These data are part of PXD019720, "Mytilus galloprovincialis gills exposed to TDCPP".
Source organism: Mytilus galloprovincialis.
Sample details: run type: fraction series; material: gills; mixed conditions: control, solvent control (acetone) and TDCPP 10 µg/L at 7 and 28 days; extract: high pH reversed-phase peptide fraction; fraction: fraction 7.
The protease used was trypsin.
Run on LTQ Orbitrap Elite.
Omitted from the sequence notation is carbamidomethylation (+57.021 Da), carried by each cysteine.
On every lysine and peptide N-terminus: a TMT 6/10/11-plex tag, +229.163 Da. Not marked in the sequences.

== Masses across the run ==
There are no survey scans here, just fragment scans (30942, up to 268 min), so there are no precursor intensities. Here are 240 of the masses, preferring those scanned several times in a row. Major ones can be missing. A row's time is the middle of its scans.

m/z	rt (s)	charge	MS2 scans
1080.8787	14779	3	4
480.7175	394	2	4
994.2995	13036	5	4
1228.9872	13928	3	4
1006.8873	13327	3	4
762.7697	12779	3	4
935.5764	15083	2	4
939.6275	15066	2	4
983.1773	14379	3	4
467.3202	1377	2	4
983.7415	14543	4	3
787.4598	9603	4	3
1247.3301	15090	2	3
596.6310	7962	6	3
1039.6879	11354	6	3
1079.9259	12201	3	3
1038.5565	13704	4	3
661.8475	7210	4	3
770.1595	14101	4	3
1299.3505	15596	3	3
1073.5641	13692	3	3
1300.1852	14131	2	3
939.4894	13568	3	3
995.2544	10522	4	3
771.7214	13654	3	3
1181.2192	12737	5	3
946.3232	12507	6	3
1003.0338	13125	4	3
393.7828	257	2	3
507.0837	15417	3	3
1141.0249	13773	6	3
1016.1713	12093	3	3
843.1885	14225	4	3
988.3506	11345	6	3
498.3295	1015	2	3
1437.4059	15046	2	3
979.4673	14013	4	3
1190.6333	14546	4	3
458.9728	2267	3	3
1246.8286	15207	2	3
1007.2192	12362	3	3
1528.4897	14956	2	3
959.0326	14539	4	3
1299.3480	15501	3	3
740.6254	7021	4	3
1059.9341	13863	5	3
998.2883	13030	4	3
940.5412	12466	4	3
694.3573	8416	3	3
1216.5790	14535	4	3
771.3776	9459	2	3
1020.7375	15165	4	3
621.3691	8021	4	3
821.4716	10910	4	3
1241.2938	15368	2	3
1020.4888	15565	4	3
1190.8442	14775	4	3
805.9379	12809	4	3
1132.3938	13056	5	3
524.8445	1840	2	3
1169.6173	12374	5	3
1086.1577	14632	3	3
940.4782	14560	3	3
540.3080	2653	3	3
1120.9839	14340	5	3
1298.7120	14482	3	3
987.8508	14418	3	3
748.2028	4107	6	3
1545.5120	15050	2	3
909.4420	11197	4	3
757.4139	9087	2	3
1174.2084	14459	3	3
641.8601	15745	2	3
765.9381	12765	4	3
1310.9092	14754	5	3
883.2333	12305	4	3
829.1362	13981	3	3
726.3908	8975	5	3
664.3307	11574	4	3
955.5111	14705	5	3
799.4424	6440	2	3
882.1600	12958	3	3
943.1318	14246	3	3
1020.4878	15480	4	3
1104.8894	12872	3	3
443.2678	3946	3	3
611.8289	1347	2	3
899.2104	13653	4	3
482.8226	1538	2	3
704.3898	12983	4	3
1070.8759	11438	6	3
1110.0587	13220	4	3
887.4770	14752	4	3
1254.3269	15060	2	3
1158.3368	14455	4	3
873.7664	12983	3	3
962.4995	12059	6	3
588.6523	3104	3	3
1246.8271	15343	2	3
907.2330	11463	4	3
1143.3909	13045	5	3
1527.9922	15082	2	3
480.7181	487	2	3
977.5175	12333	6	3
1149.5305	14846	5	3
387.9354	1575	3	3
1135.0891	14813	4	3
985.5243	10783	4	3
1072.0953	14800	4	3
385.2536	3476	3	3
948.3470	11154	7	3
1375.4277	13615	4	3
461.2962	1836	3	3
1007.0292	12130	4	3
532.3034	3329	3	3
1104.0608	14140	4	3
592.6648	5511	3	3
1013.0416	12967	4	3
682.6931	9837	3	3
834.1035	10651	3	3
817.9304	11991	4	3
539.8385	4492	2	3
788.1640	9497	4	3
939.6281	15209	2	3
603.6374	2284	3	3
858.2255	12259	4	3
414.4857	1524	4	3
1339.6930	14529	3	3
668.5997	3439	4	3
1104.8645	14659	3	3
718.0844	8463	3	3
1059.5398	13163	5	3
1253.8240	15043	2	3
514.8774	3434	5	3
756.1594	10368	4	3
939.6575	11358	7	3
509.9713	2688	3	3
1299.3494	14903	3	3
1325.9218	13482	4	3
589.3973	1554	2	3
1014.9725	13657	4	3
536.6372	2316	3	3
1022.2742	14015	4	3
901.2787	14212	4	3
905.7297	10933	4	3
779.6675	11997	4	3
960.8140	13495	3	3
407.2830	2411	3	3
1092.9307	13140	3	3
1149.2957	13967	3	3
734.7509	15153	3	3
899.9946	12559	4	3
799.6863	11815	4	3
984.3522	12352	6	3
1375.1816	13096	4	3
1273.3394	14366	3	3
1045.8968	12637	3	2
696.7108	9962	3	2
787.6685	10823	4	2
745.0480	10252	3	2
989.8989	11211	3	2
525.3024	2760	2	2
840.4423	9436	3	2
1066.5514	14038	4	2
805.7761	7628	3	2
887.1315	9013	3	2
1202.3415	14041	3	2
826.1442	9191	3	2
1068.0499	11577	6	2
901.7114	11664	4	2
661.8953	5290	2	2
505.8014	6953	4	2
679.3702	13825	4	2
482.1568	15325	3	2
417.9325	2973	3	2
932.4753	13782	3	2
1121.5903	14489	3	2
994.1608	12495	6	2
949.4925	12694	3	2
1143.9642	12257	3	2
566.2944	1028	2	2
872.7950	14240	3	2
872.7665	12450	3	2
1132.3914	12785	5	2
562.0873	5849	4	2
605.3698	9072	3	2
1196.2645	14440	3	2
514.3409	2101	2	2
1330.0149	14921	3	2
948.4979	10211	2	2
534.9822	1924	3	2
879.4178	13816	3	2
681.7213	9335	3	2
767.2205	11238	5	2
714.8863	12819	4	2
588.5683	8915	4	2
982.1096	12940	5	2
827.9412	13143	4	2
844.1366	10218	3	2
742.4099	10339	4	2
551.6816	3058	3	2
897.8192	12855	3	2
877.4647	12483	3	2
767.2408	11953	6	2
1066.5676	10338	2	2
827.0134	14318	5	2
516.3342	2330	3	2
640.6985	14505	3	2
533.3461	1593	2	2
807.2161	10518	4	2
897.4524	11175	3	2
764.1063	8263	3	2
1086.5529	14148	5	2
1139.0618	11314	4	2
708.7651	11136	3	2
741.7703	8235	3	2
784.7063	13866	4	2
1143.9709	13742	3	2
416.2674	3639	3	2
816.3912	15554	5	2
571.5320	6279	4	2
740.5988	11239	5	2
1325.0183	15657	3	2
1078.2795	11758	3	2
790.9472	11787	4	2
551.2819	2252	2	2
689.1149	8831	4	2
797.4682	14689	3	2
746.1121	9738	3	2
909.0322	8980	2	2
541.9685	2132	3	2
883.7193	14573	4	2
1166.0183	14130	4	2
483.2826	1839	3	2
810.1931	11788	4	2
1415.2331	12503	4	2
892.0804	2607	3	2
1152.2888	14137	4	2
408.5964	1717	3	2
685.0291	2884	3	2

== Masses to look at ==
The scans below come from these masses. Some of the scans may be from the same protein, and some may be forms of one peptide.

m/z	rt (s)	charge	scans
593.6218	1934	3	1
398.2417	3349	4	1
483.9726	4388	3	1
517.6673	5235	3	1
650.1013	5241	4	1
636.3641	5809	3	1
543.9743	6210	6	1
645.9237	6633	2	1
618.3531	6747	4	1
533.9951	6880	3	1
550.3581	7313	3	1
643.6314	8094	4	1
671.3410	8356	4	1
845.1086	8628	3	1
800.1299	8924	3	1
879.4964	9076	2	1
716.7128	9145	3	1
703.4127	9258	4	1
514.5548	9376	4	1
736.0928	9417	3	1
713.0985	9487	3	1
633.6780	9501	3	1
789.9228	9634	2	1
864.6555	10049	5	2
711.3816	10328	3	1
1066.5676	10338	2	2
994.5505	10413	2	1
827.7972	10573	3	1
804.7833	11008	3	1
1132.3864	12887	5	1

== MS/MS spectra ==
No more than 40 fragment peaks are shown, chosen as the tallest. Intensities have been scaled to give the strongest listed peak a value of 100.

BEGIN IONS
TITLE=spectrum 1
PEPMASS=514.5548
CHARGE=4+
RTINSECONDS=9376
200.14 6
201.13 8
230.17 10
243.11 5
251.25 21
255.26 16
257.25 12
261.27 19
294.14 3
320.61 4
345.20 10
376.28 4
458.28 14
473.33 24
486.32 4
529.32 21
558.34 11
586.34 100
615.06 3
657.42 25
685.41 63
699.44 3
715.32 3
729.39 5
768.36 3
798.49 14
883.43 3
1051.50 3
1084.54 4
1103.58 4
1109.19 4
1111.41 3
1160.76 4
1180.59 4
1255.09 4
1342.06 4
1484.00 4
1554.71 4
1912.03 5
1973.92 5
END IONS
Potential peptides:
* DLAGVIQNIADSRPK: 99%
Fragment matches: whole tag at 230.17 | internal QN at 243.11 | b1 at 345.20 | y1 at 376.28 | b2 at 458.28 | y2 at 473.33 | b3 at 529.32 | a4 at 558.34 | b4 at 586.34 | a5 at 657.42 | b5 at 685.41 | y4-NH3 at 699.44 | b6 at 798.49

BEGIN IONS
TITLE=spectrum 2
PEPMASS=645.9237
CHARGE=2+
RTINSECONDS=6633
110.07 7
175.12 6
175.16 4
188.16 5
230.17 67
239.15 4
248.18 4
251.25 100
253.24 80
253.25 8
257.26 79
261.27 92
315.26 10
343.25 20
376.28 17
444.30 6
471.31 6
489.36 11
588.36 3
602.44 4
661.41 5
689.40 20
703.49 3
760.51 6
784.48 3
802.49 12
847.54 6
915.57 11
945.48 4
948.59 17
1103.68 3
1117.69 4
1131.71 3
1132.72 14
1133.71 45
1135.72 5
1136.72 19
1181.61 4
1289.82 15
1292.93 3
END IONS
Potential peptides:
* ITSGTILK: 99%
Fragment matches: whole tag at 230.17 | a1 at 315.26 | b1 at 343.25 | y1 at 376.28 | b2 at 444.30 | y2 at 489.36 | b4 at 588.36 | y3 at 602.44 | a5 at 661.41 | b5 at 689.40 | y4 at 703.49 | y5 at 760.51 | b6-H2O at 784.48 | b6 at 802.49 | y6 at 847.54 | b7 at 915.57 | y7 at 948.59

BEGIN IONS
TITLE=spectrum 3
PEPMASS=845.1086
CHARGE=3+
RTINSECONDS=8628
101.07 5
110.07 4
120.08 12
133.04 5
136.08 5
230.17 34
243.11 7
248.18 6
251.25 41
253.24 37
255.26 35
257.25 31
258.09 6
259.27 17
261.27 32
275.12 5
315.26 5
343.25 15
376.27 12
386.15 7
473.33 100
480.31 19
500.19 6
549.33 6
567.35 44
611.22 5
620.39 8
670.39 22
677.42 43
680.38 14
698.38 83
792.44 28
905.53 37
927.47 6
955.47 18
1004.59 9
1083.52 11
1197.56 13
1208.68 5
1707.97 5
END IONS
Potential peptides:
* LHSMPCQNQGFVLDGFPK: 99%
Fragment matches: Imm-Q at 101.07 | Imm-H at 110.07 | Imm-F at 120.08 | Imm-C(cam) at 133.04 | whole tag at 230.17 | internal QN at 243.11 | internal PC at 258.09 | a1 at 315.26 | b1 at 343.25 | y1 at 376.27 | internal PCQ at 386.15 | y2 at 473.33 | b2 at 480.31 | internal PCQN at 500.19 | b3-H2O at 549.33 | b3 at 567.35 | y3 at 620.39 | a4 at 670.39 | y4 at 677.42 | b4-H2O at 680.38 | b4 at 698.38 | y5 at 792.44 | y6 at 905.53 | a6 at 927.47 | b6 at 955.47 | y7 at 1004.59 | b7 at 1083.52 | b8 at 1197.56 | y9 at 1208.68

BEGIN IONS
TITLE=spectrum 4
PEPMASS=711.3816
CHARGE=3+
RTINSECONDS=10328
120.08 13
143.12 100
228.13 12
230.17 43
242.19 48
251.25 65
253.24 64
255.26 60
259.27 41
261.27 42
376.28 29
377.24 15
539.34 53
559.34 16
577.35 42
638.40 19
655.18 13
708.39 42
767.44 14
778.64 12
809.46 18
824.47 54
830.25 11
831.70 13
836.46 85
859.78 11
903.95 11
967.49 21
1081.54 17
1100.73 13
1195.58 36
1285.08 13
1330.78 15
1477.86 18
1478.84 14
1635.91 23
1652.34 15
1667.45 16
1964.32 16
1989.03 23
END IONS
Potential peptides:
* FISMQMGGNLGEVYK: 99%
Fragment matches: Imm-F at 120.08 | whole tag at 230.17 | y1 at 376.28 | b1 at 377.24 | y2 at 539.34 | b3-H2O at 559.34 | b3 at 577.35 | y3 at 638.40 | b4 at 708.39 | y4 at 767.44 | y5 at 824.47 | b5 at 836.46 | b6 at 967.49 | b8 at 1081.54 | b9 at 1195.58

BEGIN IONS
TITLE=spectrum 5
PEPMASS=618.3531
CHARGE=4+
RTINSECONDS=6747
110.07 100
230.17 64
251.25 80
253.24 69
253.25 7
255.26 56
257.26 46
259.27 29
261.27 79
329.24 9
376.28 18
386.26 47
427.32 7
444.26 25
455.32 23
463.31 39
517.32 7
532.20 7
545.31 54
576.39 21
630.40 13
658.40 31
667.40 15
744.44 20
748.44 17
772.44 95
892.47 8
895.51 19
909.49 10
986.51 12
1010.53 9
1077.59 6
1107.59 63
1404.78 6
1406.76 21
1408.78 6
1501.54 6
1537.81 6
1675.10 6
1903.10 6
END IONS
Potential peptides:
* VDTINHPKPDFGDISK: 99%
Fragment matches: Imm-H at 110.07 | whole tag at 230.17 | b1 at 329.24 | y1 at 376.28 | internal PK-CO at 427.32 | b2 at 444.26 | internal PK at 455.32 | y2 at 463.31 | a3 at 517.32 | internal PDFGD at 532.20 | b3 at 545.31 | y3 at 576.39 | a4 at 630.40 | b4 at 658.40 | internal PKPD at 667.40 | a5 at 744.44 | y5 at 748.44 | b5 at 772.44 | b6-NH3 at 892.47 | y6 at 895.51 | b6 at 909.49 | y7 at 1010.53 | y8 at 1107.59

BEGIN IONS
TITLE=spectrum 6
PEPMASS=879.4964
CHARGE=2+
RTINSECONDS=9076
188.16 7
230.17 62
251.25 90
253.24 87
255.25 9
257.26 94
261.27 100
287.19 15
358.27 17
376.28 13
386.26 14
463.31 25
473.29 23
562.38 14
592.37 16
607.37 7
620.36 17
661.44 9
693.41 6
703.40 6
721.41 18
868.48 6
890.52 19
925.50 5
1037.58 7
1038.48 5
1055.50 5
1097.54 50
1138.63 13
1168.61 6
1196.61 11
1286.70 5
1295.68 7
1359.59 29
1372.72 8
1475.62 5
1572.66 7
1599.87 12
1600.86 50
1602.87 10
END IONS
Potential peptides:
* GVSFTFGGDVVSK: 99%
Fragment matches: whole tag at 230.17 | b1 at 287.19 | a2 at 358.27 | y1 at 376.28 | b2 at 386.26 | y2 at 463.31 | b3 at 473.29 | y3 at 562.38 | a4 at 592.37 | b4 at 620.36 | y4 at 661.44 | a5 at 693.41 | b5-H2O at 703.40 | b5 at 721.41 | b6 at 868.48 | y7 at 890.52 | b7 at 925.50 | y8 at 1037.58 | b9 at 1097.54 | y9 at 1138.63 | b10 at 1196.61 | b11 at 1295.68 | y11 at 1372.72

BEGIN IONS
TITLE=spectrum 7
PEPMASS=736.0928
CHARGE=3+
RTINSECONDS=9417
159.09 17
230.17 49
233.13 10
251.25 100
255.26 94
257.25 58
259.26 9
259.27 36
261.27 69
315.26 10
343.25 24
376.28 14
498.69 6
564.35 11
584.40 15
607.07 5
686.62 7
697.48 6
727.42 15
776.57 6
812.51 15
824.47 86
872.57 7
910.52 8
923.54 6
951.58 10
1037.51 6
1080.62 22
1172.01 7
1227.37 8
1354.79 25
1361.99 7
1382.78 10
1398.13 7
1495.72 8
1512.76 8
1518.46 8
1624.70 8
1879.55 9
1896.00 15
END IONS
Potential peptides:
* LLQIDREWVPYSTK: 99%
Fragment matches: Imm-W at 159.09 | whole tag at 230.17 | a1 at 315.26 | b1 at 343.25 | y1 at 376.28 | y3 at 564.35 | b3 at 584.40 | b4 at 697.48 | y4 at 727.42 | b5 at 812.51 | y5 at 824.47 | y6 at 923.54 | b6-NH3 at 951.58 | b7-NH3 at 1080.62

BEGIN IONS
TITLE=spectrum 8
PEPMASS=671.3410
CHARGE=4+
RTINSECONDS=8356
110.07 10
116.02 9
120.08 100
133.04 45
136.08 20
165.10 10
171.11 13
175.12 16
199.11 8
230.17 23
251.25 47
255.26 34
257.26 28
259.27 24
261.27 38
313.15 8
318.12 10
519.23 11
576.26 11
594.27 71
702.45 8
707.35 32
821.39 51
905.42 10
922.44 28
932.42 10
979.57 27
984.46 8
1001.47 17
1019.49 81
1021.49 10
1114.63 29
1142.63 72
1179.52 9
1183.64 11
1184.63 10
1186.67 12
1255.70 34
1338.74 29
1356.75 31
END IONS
Potential peptides:
* KDGYGYLTFCPTNLGTTCR: 99%
Fragment matches: Imm-F at 120.08 | Imm-C(cam) at 133.04 | Imm-Y at 136.08 | internal LG at 171.11 | y1 at 175.12 | internal PT at 199.11 | whole tag at 230.17 | internal PTN at 313.15 | y2-NH3 at 318.12 | y4-H2O at 519.23 | y5-H2O at 576.26 | y5 at 594.27 | b2 at 702.45 | y6 at 707.35 | y7 at 821.39 | y8-NH3 at 905.42 | y8 at 922.44 | b5 at 979.57 | y9 at 1019.49 | a6 at 1114.63 | b6 at 1142.63 | y10 at 1179.52 | b7 at 1255.70 | b8-H2O at 1338.74 | b8 at 1356.75

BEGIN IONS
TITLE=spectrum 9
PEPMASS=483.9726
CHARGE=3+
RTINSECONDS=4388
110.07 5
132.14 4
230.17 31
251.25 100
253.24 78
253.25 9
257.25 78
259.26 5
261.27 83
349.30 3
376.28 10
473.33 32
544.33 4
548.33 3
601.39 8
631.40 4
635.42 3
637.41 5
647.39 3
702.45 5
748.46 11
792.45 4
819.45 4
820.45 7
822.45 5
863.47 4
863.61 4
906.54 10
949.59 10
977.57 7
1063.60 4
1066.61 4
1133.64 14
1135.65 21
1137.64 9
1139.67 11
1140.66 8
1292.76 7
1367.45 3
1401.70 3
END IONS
Potential peptides:
* KDFGAPK: 90%
Fragment matches: whole tag at 230.17 | y1 at 376.28 | y2 at 473.33 | y4 at 601.39 | b2 at 702.45 | y5 at 748.46 | y6 at 863.47 | b4 at 906.54 | a5 at 949.59 | b5 at 977.57

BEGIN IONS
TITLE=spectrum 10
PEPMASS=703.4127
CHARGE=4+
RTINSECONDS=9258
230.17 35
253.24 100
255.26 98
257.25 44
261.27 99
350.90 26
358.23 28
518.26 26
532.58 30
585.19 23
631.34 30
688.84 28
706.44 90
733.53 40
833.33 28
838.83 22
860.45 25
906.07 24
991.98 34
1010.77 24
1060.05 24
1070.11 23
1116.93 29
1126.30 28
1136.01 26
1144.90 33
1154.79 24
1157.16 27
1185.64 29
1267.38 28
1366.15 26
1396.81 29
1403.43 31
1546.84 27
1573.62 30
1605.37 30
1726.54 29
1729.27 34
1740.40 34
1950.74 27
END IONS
Potential peptides:
* QCLTQELFDQLKDKK: 90%
Fragment matches: whole tag at 230.17 | b1 at 358.23 | b2 at 518.26 | b3 at 631.34 | y2 at 733.53 | b5 at 860.45

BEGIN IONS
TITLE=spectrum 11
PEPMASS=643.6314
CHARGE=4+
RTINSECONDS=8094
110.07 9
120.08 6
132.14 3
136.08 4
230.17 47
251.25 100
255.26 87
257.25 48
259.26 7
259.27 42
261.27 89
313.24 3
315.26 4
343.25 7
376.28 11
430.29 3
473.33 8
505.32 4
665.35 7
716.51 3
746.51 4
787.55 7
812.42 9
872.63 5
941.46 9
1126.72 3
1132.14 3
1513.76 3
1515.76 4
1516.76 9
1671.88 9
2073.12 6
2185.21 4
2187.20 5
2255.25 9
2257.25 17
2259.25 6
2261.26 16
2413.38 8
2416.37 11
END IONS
Potential peptides:
* LSKLPEFKEFCEK: 90%
Fragment matches: Imm-F at 120.08 | whole tag at 230.17 | a1 at 315.26 | b1 at 343.25 | y1 at 376.28 | b2 at 430.29 | y2 at 505.32 | y3 at 665.35 | b3 at 787.55 | y4 at 812.42 | y5 at 941.46 | b6 at 1126.72 | y9 at 1671.88

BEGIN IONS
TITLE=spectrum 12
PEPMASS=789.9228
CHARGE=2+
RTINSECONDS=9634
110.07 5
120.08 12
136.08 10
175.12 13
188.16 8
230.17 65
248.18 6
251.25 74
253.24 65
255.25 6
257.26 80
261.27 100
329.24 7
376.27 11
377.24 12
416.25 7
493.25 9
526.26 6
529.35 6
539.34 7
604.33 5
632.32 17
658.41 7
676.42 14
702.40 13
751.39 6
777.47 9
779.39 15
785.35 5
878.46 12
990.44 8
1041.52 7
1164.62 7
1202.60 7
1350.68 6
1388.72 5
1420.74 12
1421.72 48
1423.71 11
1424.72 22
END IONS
Potential peptides:
* FVLSTFESTYR: 90%
Fragment matches: Imm-F at 120.08 | Imm-Y at 136.08 | y1 at 175.12 | whole tag at 230.17 | b1 at 377.24 | y4 at 526.26 | b4-H2O at 658.41 | b4 at 676.42 | b5 at 777.47 | y6-NH3 at 785.35 | y8 at 990.44 | y10 at 1202.60

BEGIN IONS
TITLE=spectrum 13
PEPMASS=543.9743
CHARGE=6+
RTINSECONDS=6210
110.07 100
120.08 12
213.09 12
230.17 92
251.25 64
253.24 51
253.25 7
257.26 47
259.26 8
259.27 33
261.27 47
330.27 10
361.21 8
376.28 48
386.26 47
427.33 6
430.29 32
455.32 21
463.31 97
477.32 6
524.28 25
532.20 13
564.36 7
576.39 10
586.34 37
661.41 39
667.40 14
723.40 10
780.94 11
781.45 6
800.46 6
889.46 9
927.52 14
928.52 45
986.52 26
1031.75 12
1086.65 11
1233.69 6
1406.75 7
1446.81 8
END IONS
Against scan 5, this peptide measures about 788.42 Da heavier. Shared peaks include that scan's y1, y2 and y3. Shifted by that mass: that scan's b4 to 1446.81 (b8 here).
Potential peptides:
* MYHKVDTINHPKPDFGDISK: 90%
Fragment matches: Imm-H at 110.07 | Imm-F at 120.08 | whole tag at 230.17 | b1 at 361.21 | y1 at 376.28 | y2 at 463.31 | b2 at 524.28 | internal PDFGD at 532.20 | y3 at 576.39 | b9++ at 780.94 | y10++ at 781.45 | b8 at 1446.81

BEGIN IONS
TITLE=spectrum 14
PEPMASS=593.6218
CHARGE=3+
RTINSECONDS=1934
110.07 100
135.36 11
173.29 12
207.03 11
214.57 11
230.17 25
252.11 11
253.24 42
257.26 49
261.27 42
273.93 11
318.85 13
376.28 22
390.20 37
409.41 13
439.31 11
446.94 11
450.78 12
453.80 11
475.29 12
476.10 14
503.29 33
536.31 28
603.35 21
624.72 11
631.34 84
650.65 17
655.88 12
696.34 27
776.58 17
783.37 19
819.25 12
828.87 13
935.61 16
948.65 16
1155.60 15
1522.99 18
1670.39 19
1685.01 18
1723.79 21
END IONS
Potential peptides:
* CLQHNNSCCK: 99%
Fragment matches: Imm-H at 110.07 | whole tag at 230.17 | internal HN at 252.11 | y1 at 376.28 | b1 at 390.20 | a2 at 475.29 | b2 at 503.29 | y2 at 536.31 | a3 at 603.35 | b3 at 631.34 | y3 at 696.34 | y4 at 783.37

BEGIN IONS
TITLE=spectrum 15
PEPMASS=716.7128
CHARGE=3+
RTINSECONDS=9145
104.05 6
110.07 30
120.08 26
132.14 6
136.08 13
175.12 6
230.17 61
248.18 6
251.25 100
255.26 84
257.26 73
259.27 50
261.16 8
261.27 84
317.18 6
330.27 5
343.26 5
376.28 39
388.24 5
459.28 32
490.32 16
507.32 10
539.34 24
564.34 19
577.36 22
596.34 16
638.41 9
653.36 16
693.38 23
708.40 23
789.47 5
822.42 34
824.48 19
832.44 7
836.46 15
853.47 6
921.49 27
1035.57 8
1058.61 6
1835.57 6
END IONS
Against scan 4, the neutral mass is about 15.99 Da heavier. Recurring here: that scan's b3, b4, b5, y1, y2, y3 and y5.
Potential peptides:
* FISMQM(ox)GGNLGEVYK: 98%
Fragment matches: Imm-M at 104.05 | Imm-F at 120.08 | Imm-Y at 136.08 | whole tag at 230.17 | y1 at 376.28 | b2 at 490.32 | y2 at 539.34 | b3 at 577.36 | y3 at 638.41 | b4 at 708.40 | y5 at 824.48 | b5 at 836.46

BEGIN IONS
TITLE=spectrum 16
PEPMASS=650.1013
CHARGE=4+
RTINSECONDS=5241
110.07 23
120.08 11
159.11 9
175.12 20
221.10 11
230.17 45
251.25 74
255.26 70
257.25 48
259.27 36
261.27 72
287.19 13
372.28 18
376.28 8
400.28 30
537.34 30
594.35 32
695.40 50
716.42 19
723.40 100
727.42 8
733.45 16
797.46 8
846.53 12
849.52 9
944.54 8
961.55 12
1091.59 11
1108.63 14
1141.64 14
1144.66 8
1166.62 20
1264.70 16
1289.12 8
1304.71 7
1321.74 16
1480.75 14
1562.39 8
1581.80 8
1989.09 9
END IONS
Potential peptides:
* GIHGEHTESVGGVFDISNKR: 99%
Fragment matches: Imm-H at 110.07 | Imm-F at 120.08 | y1 at 175.12 | whole tag at 230.17 | b1 at 287.19 | a2 at 372.28 | b2 at 400.28 | b3 at 537.34 | b4 at 594.35 | a5 at 695.40 | y4-NH3 at 716.42 | b5 at 723.40 | y4 at 733.45 | y5 at 846.53 | y6-NH3 at 944.54 | y6 at 961.55 | y7-NH3 at 1091.59 | y7 at 1108.63 | y10-NH3 at 1304.71 | y10 at 1321.74

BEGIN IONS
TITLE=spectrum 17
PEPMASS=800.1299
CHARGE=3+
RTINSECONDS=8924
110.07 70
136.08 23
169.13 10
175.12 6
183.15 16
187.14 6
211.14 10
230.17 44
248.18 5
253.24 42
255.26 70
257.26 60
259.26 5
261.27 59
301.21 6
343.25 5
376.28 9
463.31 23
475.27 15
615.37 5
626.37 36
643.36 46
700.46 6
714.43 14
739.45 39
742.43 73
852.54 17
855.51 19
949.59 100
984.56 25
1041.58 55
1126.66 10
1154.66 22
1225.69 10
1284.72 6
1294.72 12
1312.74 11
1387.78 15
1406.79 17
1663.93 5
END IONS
Potential peptides:
* GTSPAVLEGIASHPILYSK: 99%
Fragment matches: Imm-H at 110.07 | Imm-Y at 136.08 | internal PI-CO at 183.15 | internal PI at 211.14 | whole tag at 230.17 | y1 at 376.28 | y2 at 463.31 | b3 at 475.27 | a5 at 615.37 | y3 at 626.37 | b5 at 643.36 | a6 at 714.43 | y4 at 739.45 | b6 at 742.43 | y5 at 852.54 | b7 at 855.51 | y6 at 949.59 | b8 at 984.56 | b9 at 1041.58 | a10 at 1126.66 | b10 at 1154.66 | b11 at 1225.69 | b12-H2O at 1294.72 | b12 at 1312.74

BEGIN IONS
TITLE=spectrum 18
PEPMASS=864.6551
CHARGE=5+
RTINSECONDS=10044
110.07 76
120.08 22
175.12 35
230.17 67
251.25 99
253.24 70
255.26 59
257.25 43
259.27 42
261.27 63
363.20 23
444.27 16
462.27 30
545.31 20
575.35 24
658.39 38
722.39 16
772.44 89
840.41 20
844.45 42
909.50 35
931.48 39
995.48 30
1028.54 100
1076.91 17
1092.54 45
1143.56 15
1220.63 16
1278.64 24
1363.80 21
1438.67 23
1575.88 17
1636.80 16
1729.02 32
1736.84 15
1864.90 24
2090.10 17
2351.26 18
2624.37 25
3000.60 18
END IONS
Compared with scan 5, this peptide measures about 1848.86 Da heavier. The peaks in common include scan 5's b2, b3, b4, b5 and b6.
Potential peptides:
* VDTINHPKPDFGDISKLDFGDIDPSGEM(ox)IVSTR: 90%
Fragment matches: Imm-H at 110.07 | Imm-F at 120.08 | y1 at 175.12 | whole tag at 230.17 | y3 at 363.20 | b2 at 444.27 | y4 at 462.27 | b3 at 545.31 | y5 at 575.35 | b4 at 658.39 | y6 at 722.39 | b5 at 772.44 | y8-CH4SO at 844.45 | b6 at 909.50 | y9-CH4SO at 931.48 | y9 at 995.48 | y10-CH4SO at 1028.54 | y10 at 1092.54 | y11-CH4SO at 1143.56 | b8 at 1363.80 | b10 at 1575.88

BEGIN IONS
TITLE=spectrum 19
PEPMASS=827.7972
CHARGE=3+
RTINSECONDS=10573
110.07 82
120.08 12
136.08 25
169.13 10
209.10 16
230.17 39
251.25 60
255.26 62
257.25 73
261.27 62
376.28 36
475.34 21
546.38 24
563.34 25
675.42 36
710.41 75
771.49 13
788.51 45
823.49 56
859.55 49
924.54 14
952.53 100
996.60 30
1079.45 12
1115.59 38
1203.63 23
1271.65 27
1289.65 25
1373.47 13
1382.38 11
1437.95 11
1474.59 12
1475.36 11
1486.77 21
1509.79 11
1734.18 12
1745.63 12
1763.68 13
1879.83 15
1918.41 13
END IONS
Potential peptides:
* GYIFIEYSSPVHALEAVK: 99%
Fragment matches: Imm-H at 110.07 | Imm-F at 120.08 | Imm-Y at 136.08 | internal HA at 209.10 | whole tag at 230.17 | y1 at 376.28 | y2 at 475.34 | y3 at 546.38 | b3 at 563.34 | y4 at 675.42 | b4 at 710.41 | y5-NH3 at 771.49 | y5 at 788.51 | b5 at 823.49 | y6 at 859.55 | a6 at 924.54 | b6 at 952.53 | y7 at 996.60 | b7 at 1115.59 | b9-H2O at 1271.65 | b9 at 1289.65

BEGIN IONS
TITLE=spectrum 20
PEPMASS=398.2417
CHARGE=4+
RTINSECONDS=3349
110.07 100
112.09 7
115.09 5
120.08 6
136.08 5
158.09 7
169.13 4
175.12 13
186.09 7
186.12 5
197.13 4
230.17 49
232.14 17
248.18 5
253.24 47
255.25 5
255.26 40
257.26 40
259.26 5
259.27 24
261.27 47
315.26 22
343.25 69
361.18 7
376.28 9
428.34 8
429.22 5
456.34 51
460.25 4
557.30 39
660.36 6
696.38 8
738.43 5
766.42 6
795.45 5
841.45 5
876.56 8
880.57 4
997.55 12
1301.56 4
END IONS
Potential peptides:
* LIHANVRPVEGR: 99%
Fragment matches: Imm-H at 110.07 | Imm-R-NH3 at 112.09 | y1-NH3 at 158.09 | internal PV-CO at 169.13 | y1 at 175.12 | internal AN at 186.09 | internal PV at 197.13 | whole tag at 230.17 | y2 at 232.14 | a1 at 315.26 | b1 at 343.25 | y3 at 361.18 | a2 at 428.34 | b2 at 456.34 | y4 at 460.25 | y5 at 557.30 | y6-NH3 at 696.38 | y7-NH3 at 795.45 | y9 at 997.55

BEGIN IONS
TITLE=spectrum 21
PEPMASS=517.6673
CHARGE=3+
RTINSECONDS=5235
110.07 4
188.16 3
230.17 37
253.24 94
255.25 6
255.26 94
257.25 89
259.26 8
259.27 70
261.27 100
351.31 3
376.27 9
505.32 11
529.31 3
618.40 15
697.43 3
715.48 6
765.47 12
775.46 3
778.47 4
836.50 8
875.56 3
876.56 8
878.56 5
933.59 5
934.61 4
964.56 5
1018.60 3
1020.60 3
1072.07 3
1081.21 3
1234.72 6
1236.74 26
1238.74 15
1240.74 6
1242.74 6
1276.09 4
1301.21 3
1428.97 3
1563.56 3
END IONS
Potential peptides:
* KQAFLEK: 90%
Fragment matches: whole tag at 230.17 | y1 at 376.27 | y2 at 505.32 | y3 at 618.40 | b2 at 715.48 | y4 at 765.47 | y5 at 836.50 | b4 at 933.59 | y6 at 964.56

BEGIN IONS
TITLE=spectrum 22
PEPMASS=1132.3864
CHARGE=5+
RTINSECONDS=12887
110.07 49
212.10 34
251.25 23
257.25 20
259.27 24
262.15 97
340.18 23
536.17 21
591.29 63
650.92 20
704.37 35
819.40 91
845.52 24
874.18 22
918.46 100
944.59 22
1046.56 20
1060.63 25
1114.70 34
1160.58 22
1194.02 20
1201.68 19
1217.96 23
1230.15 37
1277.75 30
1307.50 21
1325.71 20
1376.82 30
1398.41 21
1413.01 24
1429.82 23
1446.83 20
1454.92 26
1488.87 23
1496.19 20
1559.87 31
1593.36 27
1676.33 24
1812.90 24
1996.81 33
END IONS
Potential peptides: not identified

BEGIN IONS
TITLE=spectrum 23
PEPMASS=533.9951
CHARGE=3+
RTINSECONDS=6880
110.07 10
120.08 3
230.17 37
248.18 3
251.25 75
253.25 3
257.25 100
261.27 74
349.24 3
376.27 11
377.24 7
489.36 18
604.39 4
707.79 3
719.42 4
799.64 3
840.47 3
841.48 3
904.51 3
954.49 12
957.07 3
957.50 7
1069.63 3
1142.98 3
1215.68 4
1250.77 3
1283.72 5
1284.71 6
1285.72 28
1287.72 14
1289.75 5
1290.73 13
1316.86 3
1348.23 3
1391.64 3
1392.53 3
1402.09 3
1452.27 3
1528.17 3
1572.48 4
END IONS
Potential peptides:
* FFKDDIK: 90%
Fragment matches: Imm-F at 120.08 | whole tag at 230.17 | a1 at 349.24 | y1 at 376.27 | b1 at 377.24 | y2 at 489.36 | y3 at 604.39 | y4 at 719.42

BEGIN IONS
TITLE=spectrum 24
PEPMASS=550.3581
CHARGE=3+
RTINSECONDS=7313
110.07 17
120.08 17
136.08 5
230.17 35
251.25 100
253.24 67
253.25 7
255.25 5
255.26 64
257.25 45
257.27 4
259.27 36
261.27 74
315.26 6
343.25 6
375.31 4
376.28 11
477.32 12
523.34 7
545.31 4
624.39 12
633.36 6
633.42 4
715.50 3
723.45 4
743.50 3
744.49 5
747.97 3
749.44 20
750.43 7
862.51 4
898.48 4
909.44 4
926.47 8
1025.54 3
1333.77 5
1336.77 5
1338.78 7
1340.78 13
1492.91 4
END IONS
Against scan 11, the neutral mass is about 922.44 Da lighter. The peaks in common include scan 11's b1 and y1. Moved by the same mass: scan 11's y9 to 749.44 (y4 here).
Potential peptides:
* LSKLPEFK: 90%
Fragment matches: Imm-F at 120.08 | whole tag at 230.17 | a1 at 315.26 | b1 at 343.25 | y1 at 376.28 | y2 at 523.34 | y4 at 749.44

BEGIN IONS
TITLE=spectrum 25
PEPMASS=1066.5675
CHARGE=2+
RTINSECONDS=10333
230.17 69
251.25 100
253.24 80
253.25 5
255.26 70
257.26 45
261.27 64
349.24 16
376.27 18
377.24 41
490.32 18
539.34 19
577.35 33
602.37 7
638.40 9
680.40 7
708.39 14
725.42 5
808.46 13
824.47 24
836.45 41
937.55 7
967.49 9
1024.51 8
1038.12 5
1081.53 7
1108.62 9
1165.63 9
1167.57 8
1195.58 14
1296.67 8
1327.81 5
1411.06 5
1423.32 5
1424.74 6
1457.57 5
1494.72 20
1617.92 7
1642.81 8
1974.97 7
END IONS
The same neutral mass as scan 4, at another charge and at about the same time. Shared peaks include scan 4's b5, b6, b8, b9, y1, y2, y3 and y5.
Potential peptides:
* FISMQMGGNLGEVYK: 99%
Fragment matches: whole tag at 230.17 | a1 at 349.24 | y1 at 376.27 | b1 at 377.24 | b2 at 490.32 | y2 at 539.34 | b3 at 577.35 | y3 at 638.40 | a4 at 680.40 | b4 at 708.39 | a5 at 808.46 | y5 at 824.47 | b5 at 836.45 | y6 at 937.55 | b6 at 967.49 | b7 at 1024.51 | b8 at 1081.53 | y8 at 1108.62 | y9 at 1165.63 | b9 at 1195.58 | y10 at 1296.67 | y11 at 1424.74 | b12 at 1494.72 | y13 at 1642.81

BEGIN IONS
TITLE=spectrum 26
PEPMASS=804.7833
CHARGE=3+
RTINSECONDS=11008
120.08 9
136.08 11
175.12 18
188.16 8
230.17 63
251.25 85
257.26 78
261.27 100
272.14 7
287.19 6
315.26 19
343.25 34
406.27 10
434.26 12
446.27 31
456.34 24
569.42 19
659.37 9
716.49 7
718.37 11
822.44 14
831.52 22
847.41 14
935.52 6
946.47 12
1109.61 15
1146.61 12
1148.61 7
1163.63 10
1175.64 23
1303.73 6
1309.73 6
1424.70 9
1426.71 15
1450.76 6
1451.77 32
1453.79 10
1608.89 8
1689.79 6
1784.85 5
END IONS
Potential peptides:
* LLLFDYDKVELANMNR: 99%
Fragment matches: Imm-F at 120.08 | Imm-Y at 136.08 | y1 at 175.12 | whole tag at 230.17 | y2-NH3 at 272.14 | a1 at 315.26 | b1 at 343.25 | b2 at 456.34 | b3 at 569.42 | b4 at 716.49 | y6 at 718.37 | b5 at 831.52 | y7 at 847.41 | y8 at 946.47 | b7 at 1109.61 | y9 at 1303.73

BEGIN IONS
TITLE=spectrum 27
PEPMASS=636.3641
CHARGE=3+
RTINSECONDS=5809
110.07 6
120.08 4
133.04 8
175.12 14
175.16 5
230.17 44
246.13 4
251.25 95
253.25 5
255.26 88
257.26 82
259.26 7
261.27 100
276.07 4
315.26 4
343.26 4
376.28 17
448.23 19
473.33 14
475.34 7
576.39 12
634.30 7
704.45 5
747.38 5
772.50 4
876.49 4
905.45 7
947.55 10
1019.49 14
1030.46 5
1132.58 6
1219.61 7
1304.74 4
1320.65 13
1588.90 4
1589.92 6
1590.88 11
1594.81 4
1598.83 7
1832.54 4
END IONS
Potential peptides:
* KTSLNGTLADCIR: 90%
Fragment matches: Imm-C(cam) at 133.04 | y1 at 175.12 | whole tag at 230.17 | y3 at 448.23 | y5 at 634.30 | y6 at 747.38 | y8 at 905.45 | y9 at 1019.49 | y10 at 1132.58 | y11 at 1219.61 | y12 at 1320.65

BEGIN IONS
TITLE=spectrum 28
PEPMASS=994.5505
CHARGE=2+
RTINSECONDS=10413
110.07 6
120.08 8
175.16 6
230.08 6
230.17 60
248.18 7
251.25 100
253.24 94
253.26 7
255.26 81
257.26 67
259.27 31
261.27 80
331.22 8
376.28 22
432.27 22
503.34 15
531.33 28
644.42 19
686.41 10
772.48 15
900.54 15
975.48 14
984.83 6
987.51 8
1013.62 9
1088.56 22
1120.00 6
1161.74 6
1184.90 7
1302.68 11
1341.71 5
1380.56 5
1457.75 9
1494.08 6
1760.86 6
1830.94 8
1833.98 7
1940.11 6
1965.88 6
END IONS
Potential peptides:
* TTVIQQLCEFYK: 99%
Fragment matches: Imm-F at 120.08 | whole tag at 230.17 | b1 at 331.22 | y1 at 376.28 | b2 at 432.27 | a3 at 503.34 | b3 at 531.33 | b4 at 644.42 | y3 at 686.41 | b5 at 772.48 | b6 at 900.54 | y5 at 975.48 | b7 at 1013.62 | y6 at 1088.56 | b9 at 1302.68

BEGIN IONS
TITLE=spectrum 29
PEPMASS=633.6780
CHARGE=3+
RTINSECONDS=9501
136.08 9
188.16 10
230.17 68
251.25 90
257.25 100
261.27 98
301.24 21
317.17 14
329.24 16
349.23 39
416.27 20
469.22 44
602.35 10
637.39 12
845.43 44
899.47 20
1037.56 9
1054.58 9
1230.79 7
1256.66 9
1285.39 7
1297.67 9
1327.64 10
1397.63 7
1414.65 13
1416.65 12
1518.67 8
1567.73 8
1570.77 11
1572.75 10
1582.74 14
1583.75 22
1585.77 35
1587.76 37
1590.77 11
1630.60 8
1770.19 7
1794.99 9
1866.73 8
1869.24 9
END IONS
Potential peptides:
* VSWQDLKDYMR: 99%
Fragment matches: Imm-Y at 136.08 | whole tag at 230.17 | a1 at 301.24 | b1 at 329.24 | b2 at 416.27 | y3 at 469.22 | b3 at 602.35 | b5 at 845.43 | y6-NH3 at 1037.56 | y6 at 1054.58 | y8 at 1297.67 | y10 at 1570.77

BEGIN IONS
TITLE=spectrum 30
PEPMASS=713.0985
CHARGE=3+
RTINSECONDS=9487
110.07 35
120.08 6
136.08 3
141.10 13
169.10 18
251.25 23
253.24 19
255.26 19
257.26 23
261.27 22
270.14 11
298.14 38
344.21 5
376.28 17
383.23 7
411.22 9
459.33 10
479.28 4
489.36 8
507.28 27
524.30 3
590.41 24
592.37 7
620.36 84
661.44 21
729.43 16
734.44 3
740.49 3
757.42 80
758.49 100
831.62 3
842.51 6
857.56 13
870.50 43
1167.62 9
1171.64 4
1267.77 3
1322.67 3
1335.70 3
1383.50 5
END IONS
Potential peptides:
* NYLHLPAEIVPATLK: 99%
Fragment matches: Imm-H at 110.07 | Imm-Y at 136.08 | internal PA-CO at 141.10 | internal PA at 169.10 | internal PAT at 270.14 | internal PAE at 298.14 | b1 at 344.21 | y1 at 376.28 | internal PATL at 383.23 | internal LPAE at 411.22 | a2 at 479.28 | y2 at 489.36 | b2 at 507.28 | y3 at 590.41 | a3 at 592.37 | b3 at 620.36 | y4 at 661.44 | a4 at 729.43 | y5-H2O at 740.49 | b4 at 757.42 | y5 at 758.49 | a5 at 842.51 | y6 at 857.56 | b5 at 870.50 | b8 at 1167.62 | y10 at 1267.77

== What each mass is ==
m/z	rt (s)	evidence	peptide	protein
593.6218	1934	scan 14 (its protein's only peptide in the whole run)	CLQHNNSCCK	Tetratricopeptide repeat protein 21B (A0A8B6CXN1) (rests on one peptide)
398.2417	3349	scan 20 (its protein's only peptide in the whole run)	LIHANVRPVEGR	Phytanoyl-CoA dioxygenase (A0A8B6CR31) (rests on one peptide)
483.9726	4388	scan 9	KDFGAPK	Small subunit ribosomal protein S10e (A0A8B6F519)
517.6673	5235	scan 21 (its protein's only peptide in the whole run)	KQAFLEK	Charged multivesicular body protein 4 (A0A8B6C563) (rests on one peptide)
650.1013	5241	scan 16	GIHGEHTESVGGVFDISNKR	Creatine kinase (A0A8B6G3F1)
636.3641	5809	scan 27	KTSLNGTLADCIR	Creatine kinase (A0A8B6G3F1)
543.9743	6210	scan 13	MYHKVDTINHPKPDFGDISK	Creatine kinase (A0A8B6G3F1)
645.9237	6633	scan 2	ITSGTILK	SUMO-activating enzyme subunit (A0A8B6ET84)
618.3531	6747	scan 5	VDTINHPKPDFGDISK	Creatine kinase (A0A8B6G3F1)
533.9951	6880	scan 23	FFKDDIK	SUMO-activating enzyme subunit (A0A8B6ET84)
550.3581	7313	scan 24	LSKLPEFK	Creatine kinase (A0A8B6G3F1)
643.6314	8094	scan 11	LSKLPEFKEFCEK	Creatine kinase (A0A8B6G3F1)
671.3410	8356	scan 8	KDGYGYLTFCPTNLGTTCR	Creatine kinase (A0A8B6G3F1)
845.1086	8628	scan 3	LHSMPCQNQGFVLDGFPK	Adenylate kinase (A0A8B6CT20)
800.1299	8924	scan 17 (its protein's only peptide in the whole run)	GTSPAVLEGIASHPILYSK	catchin (rests on one peptide)
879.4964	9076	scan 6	GVSFTFGGDVVSK	a variant or close relative of Serine/threonine-protein phosphatase (A0A8B6EJ43)
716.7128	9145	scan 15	FISMQM(ox)GGNLGEVYK	Creatine kinase (A0A8B6G3F1)
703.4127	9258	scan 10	QCLTQELFDQLKDKK	Creatine kinase (A0A8B6G3F1)
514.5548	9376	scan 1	DLAGVIQNIADSRPK	Adenylate kinase (A0A8B6CT20)
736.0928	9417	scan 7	LLQIDREWVPYSTK	Branched-chain-amino-acid aminotransferase (A0A8B6BGF5)
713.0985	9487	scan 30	NYLHLPAEIVPATLK	Small subunit ribosomal protein S10e (A0A8B6F519)
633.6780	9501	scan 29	VSWQDLKDYMR	Splicing factor, arginine/serine-rich 4/5/6 (A0A8B6FSC3)
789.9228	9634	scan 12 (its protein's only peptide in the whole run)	FVLSTFESTYR	Uncharacterized protein (A0A8B6BF50) (rests on one peptide)
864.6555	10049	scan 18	VDTINHPKPDFGDISKLDFGDIDPSGEM(ox)IVSTR	Creatine kinase (A0A8B6G3F1)
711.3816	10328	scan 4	FISMQMGGNLGEVYK	Creatine kinase (A0A8B6G3F1)
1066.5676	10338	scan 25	FISMQMGGNLGEVYK	Creatine kinase (A0A8B6G3F1)
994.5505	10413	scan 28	TTVIQQLCEFYK	Adenylate kinase (A0A8B6CT20)
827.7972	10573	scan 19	GYIFIEYSSPVHALEAVK	Eukaryotic translation initiation factor 3 subunit B (A0A8B6GEQ8)
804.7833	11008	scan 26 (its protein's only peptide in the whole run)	LLLFDYDKVELANMNR	Ubiquitin-like modifier-activating enzyme 5 (A0A8B6ER19) (rests on one peptide)
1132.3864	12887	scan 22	unknown	-

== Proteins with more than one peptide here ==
- Scans 1, 3 and 28: 3 peptides of Adenylate kinase (MGAL_10B025828, A0A8B6CT20). These scans cover residues 247-261, 371-382 and 454-471 of its 712 residues.
- Scans 2 and 23: 2 peptides of SUMO-activating enzyme subunit (MGAL_10B038959, A0A8B6ET84). These scans cover residues 261-267 and 503-510 of its 619 residues.
- Scans 4, 5, 8, 10, 11, 13, 15, 16, 18, 24, 25 and 27: 10 peptides of Creatine kinase (MGAL_10B039074, A0A8B6G3F1). These scans cover residues 26-52, 85-121, 227-241, 259-277, 287-299 and 306-325 of its 341 residues.
- Scans 9 and 30: 2 peptides of Small subunit ribosomal protein S10e (MGAL_10B009147, A0A8B6F519). These scans cover residues 46-52 and 99-113 of its 183 residues.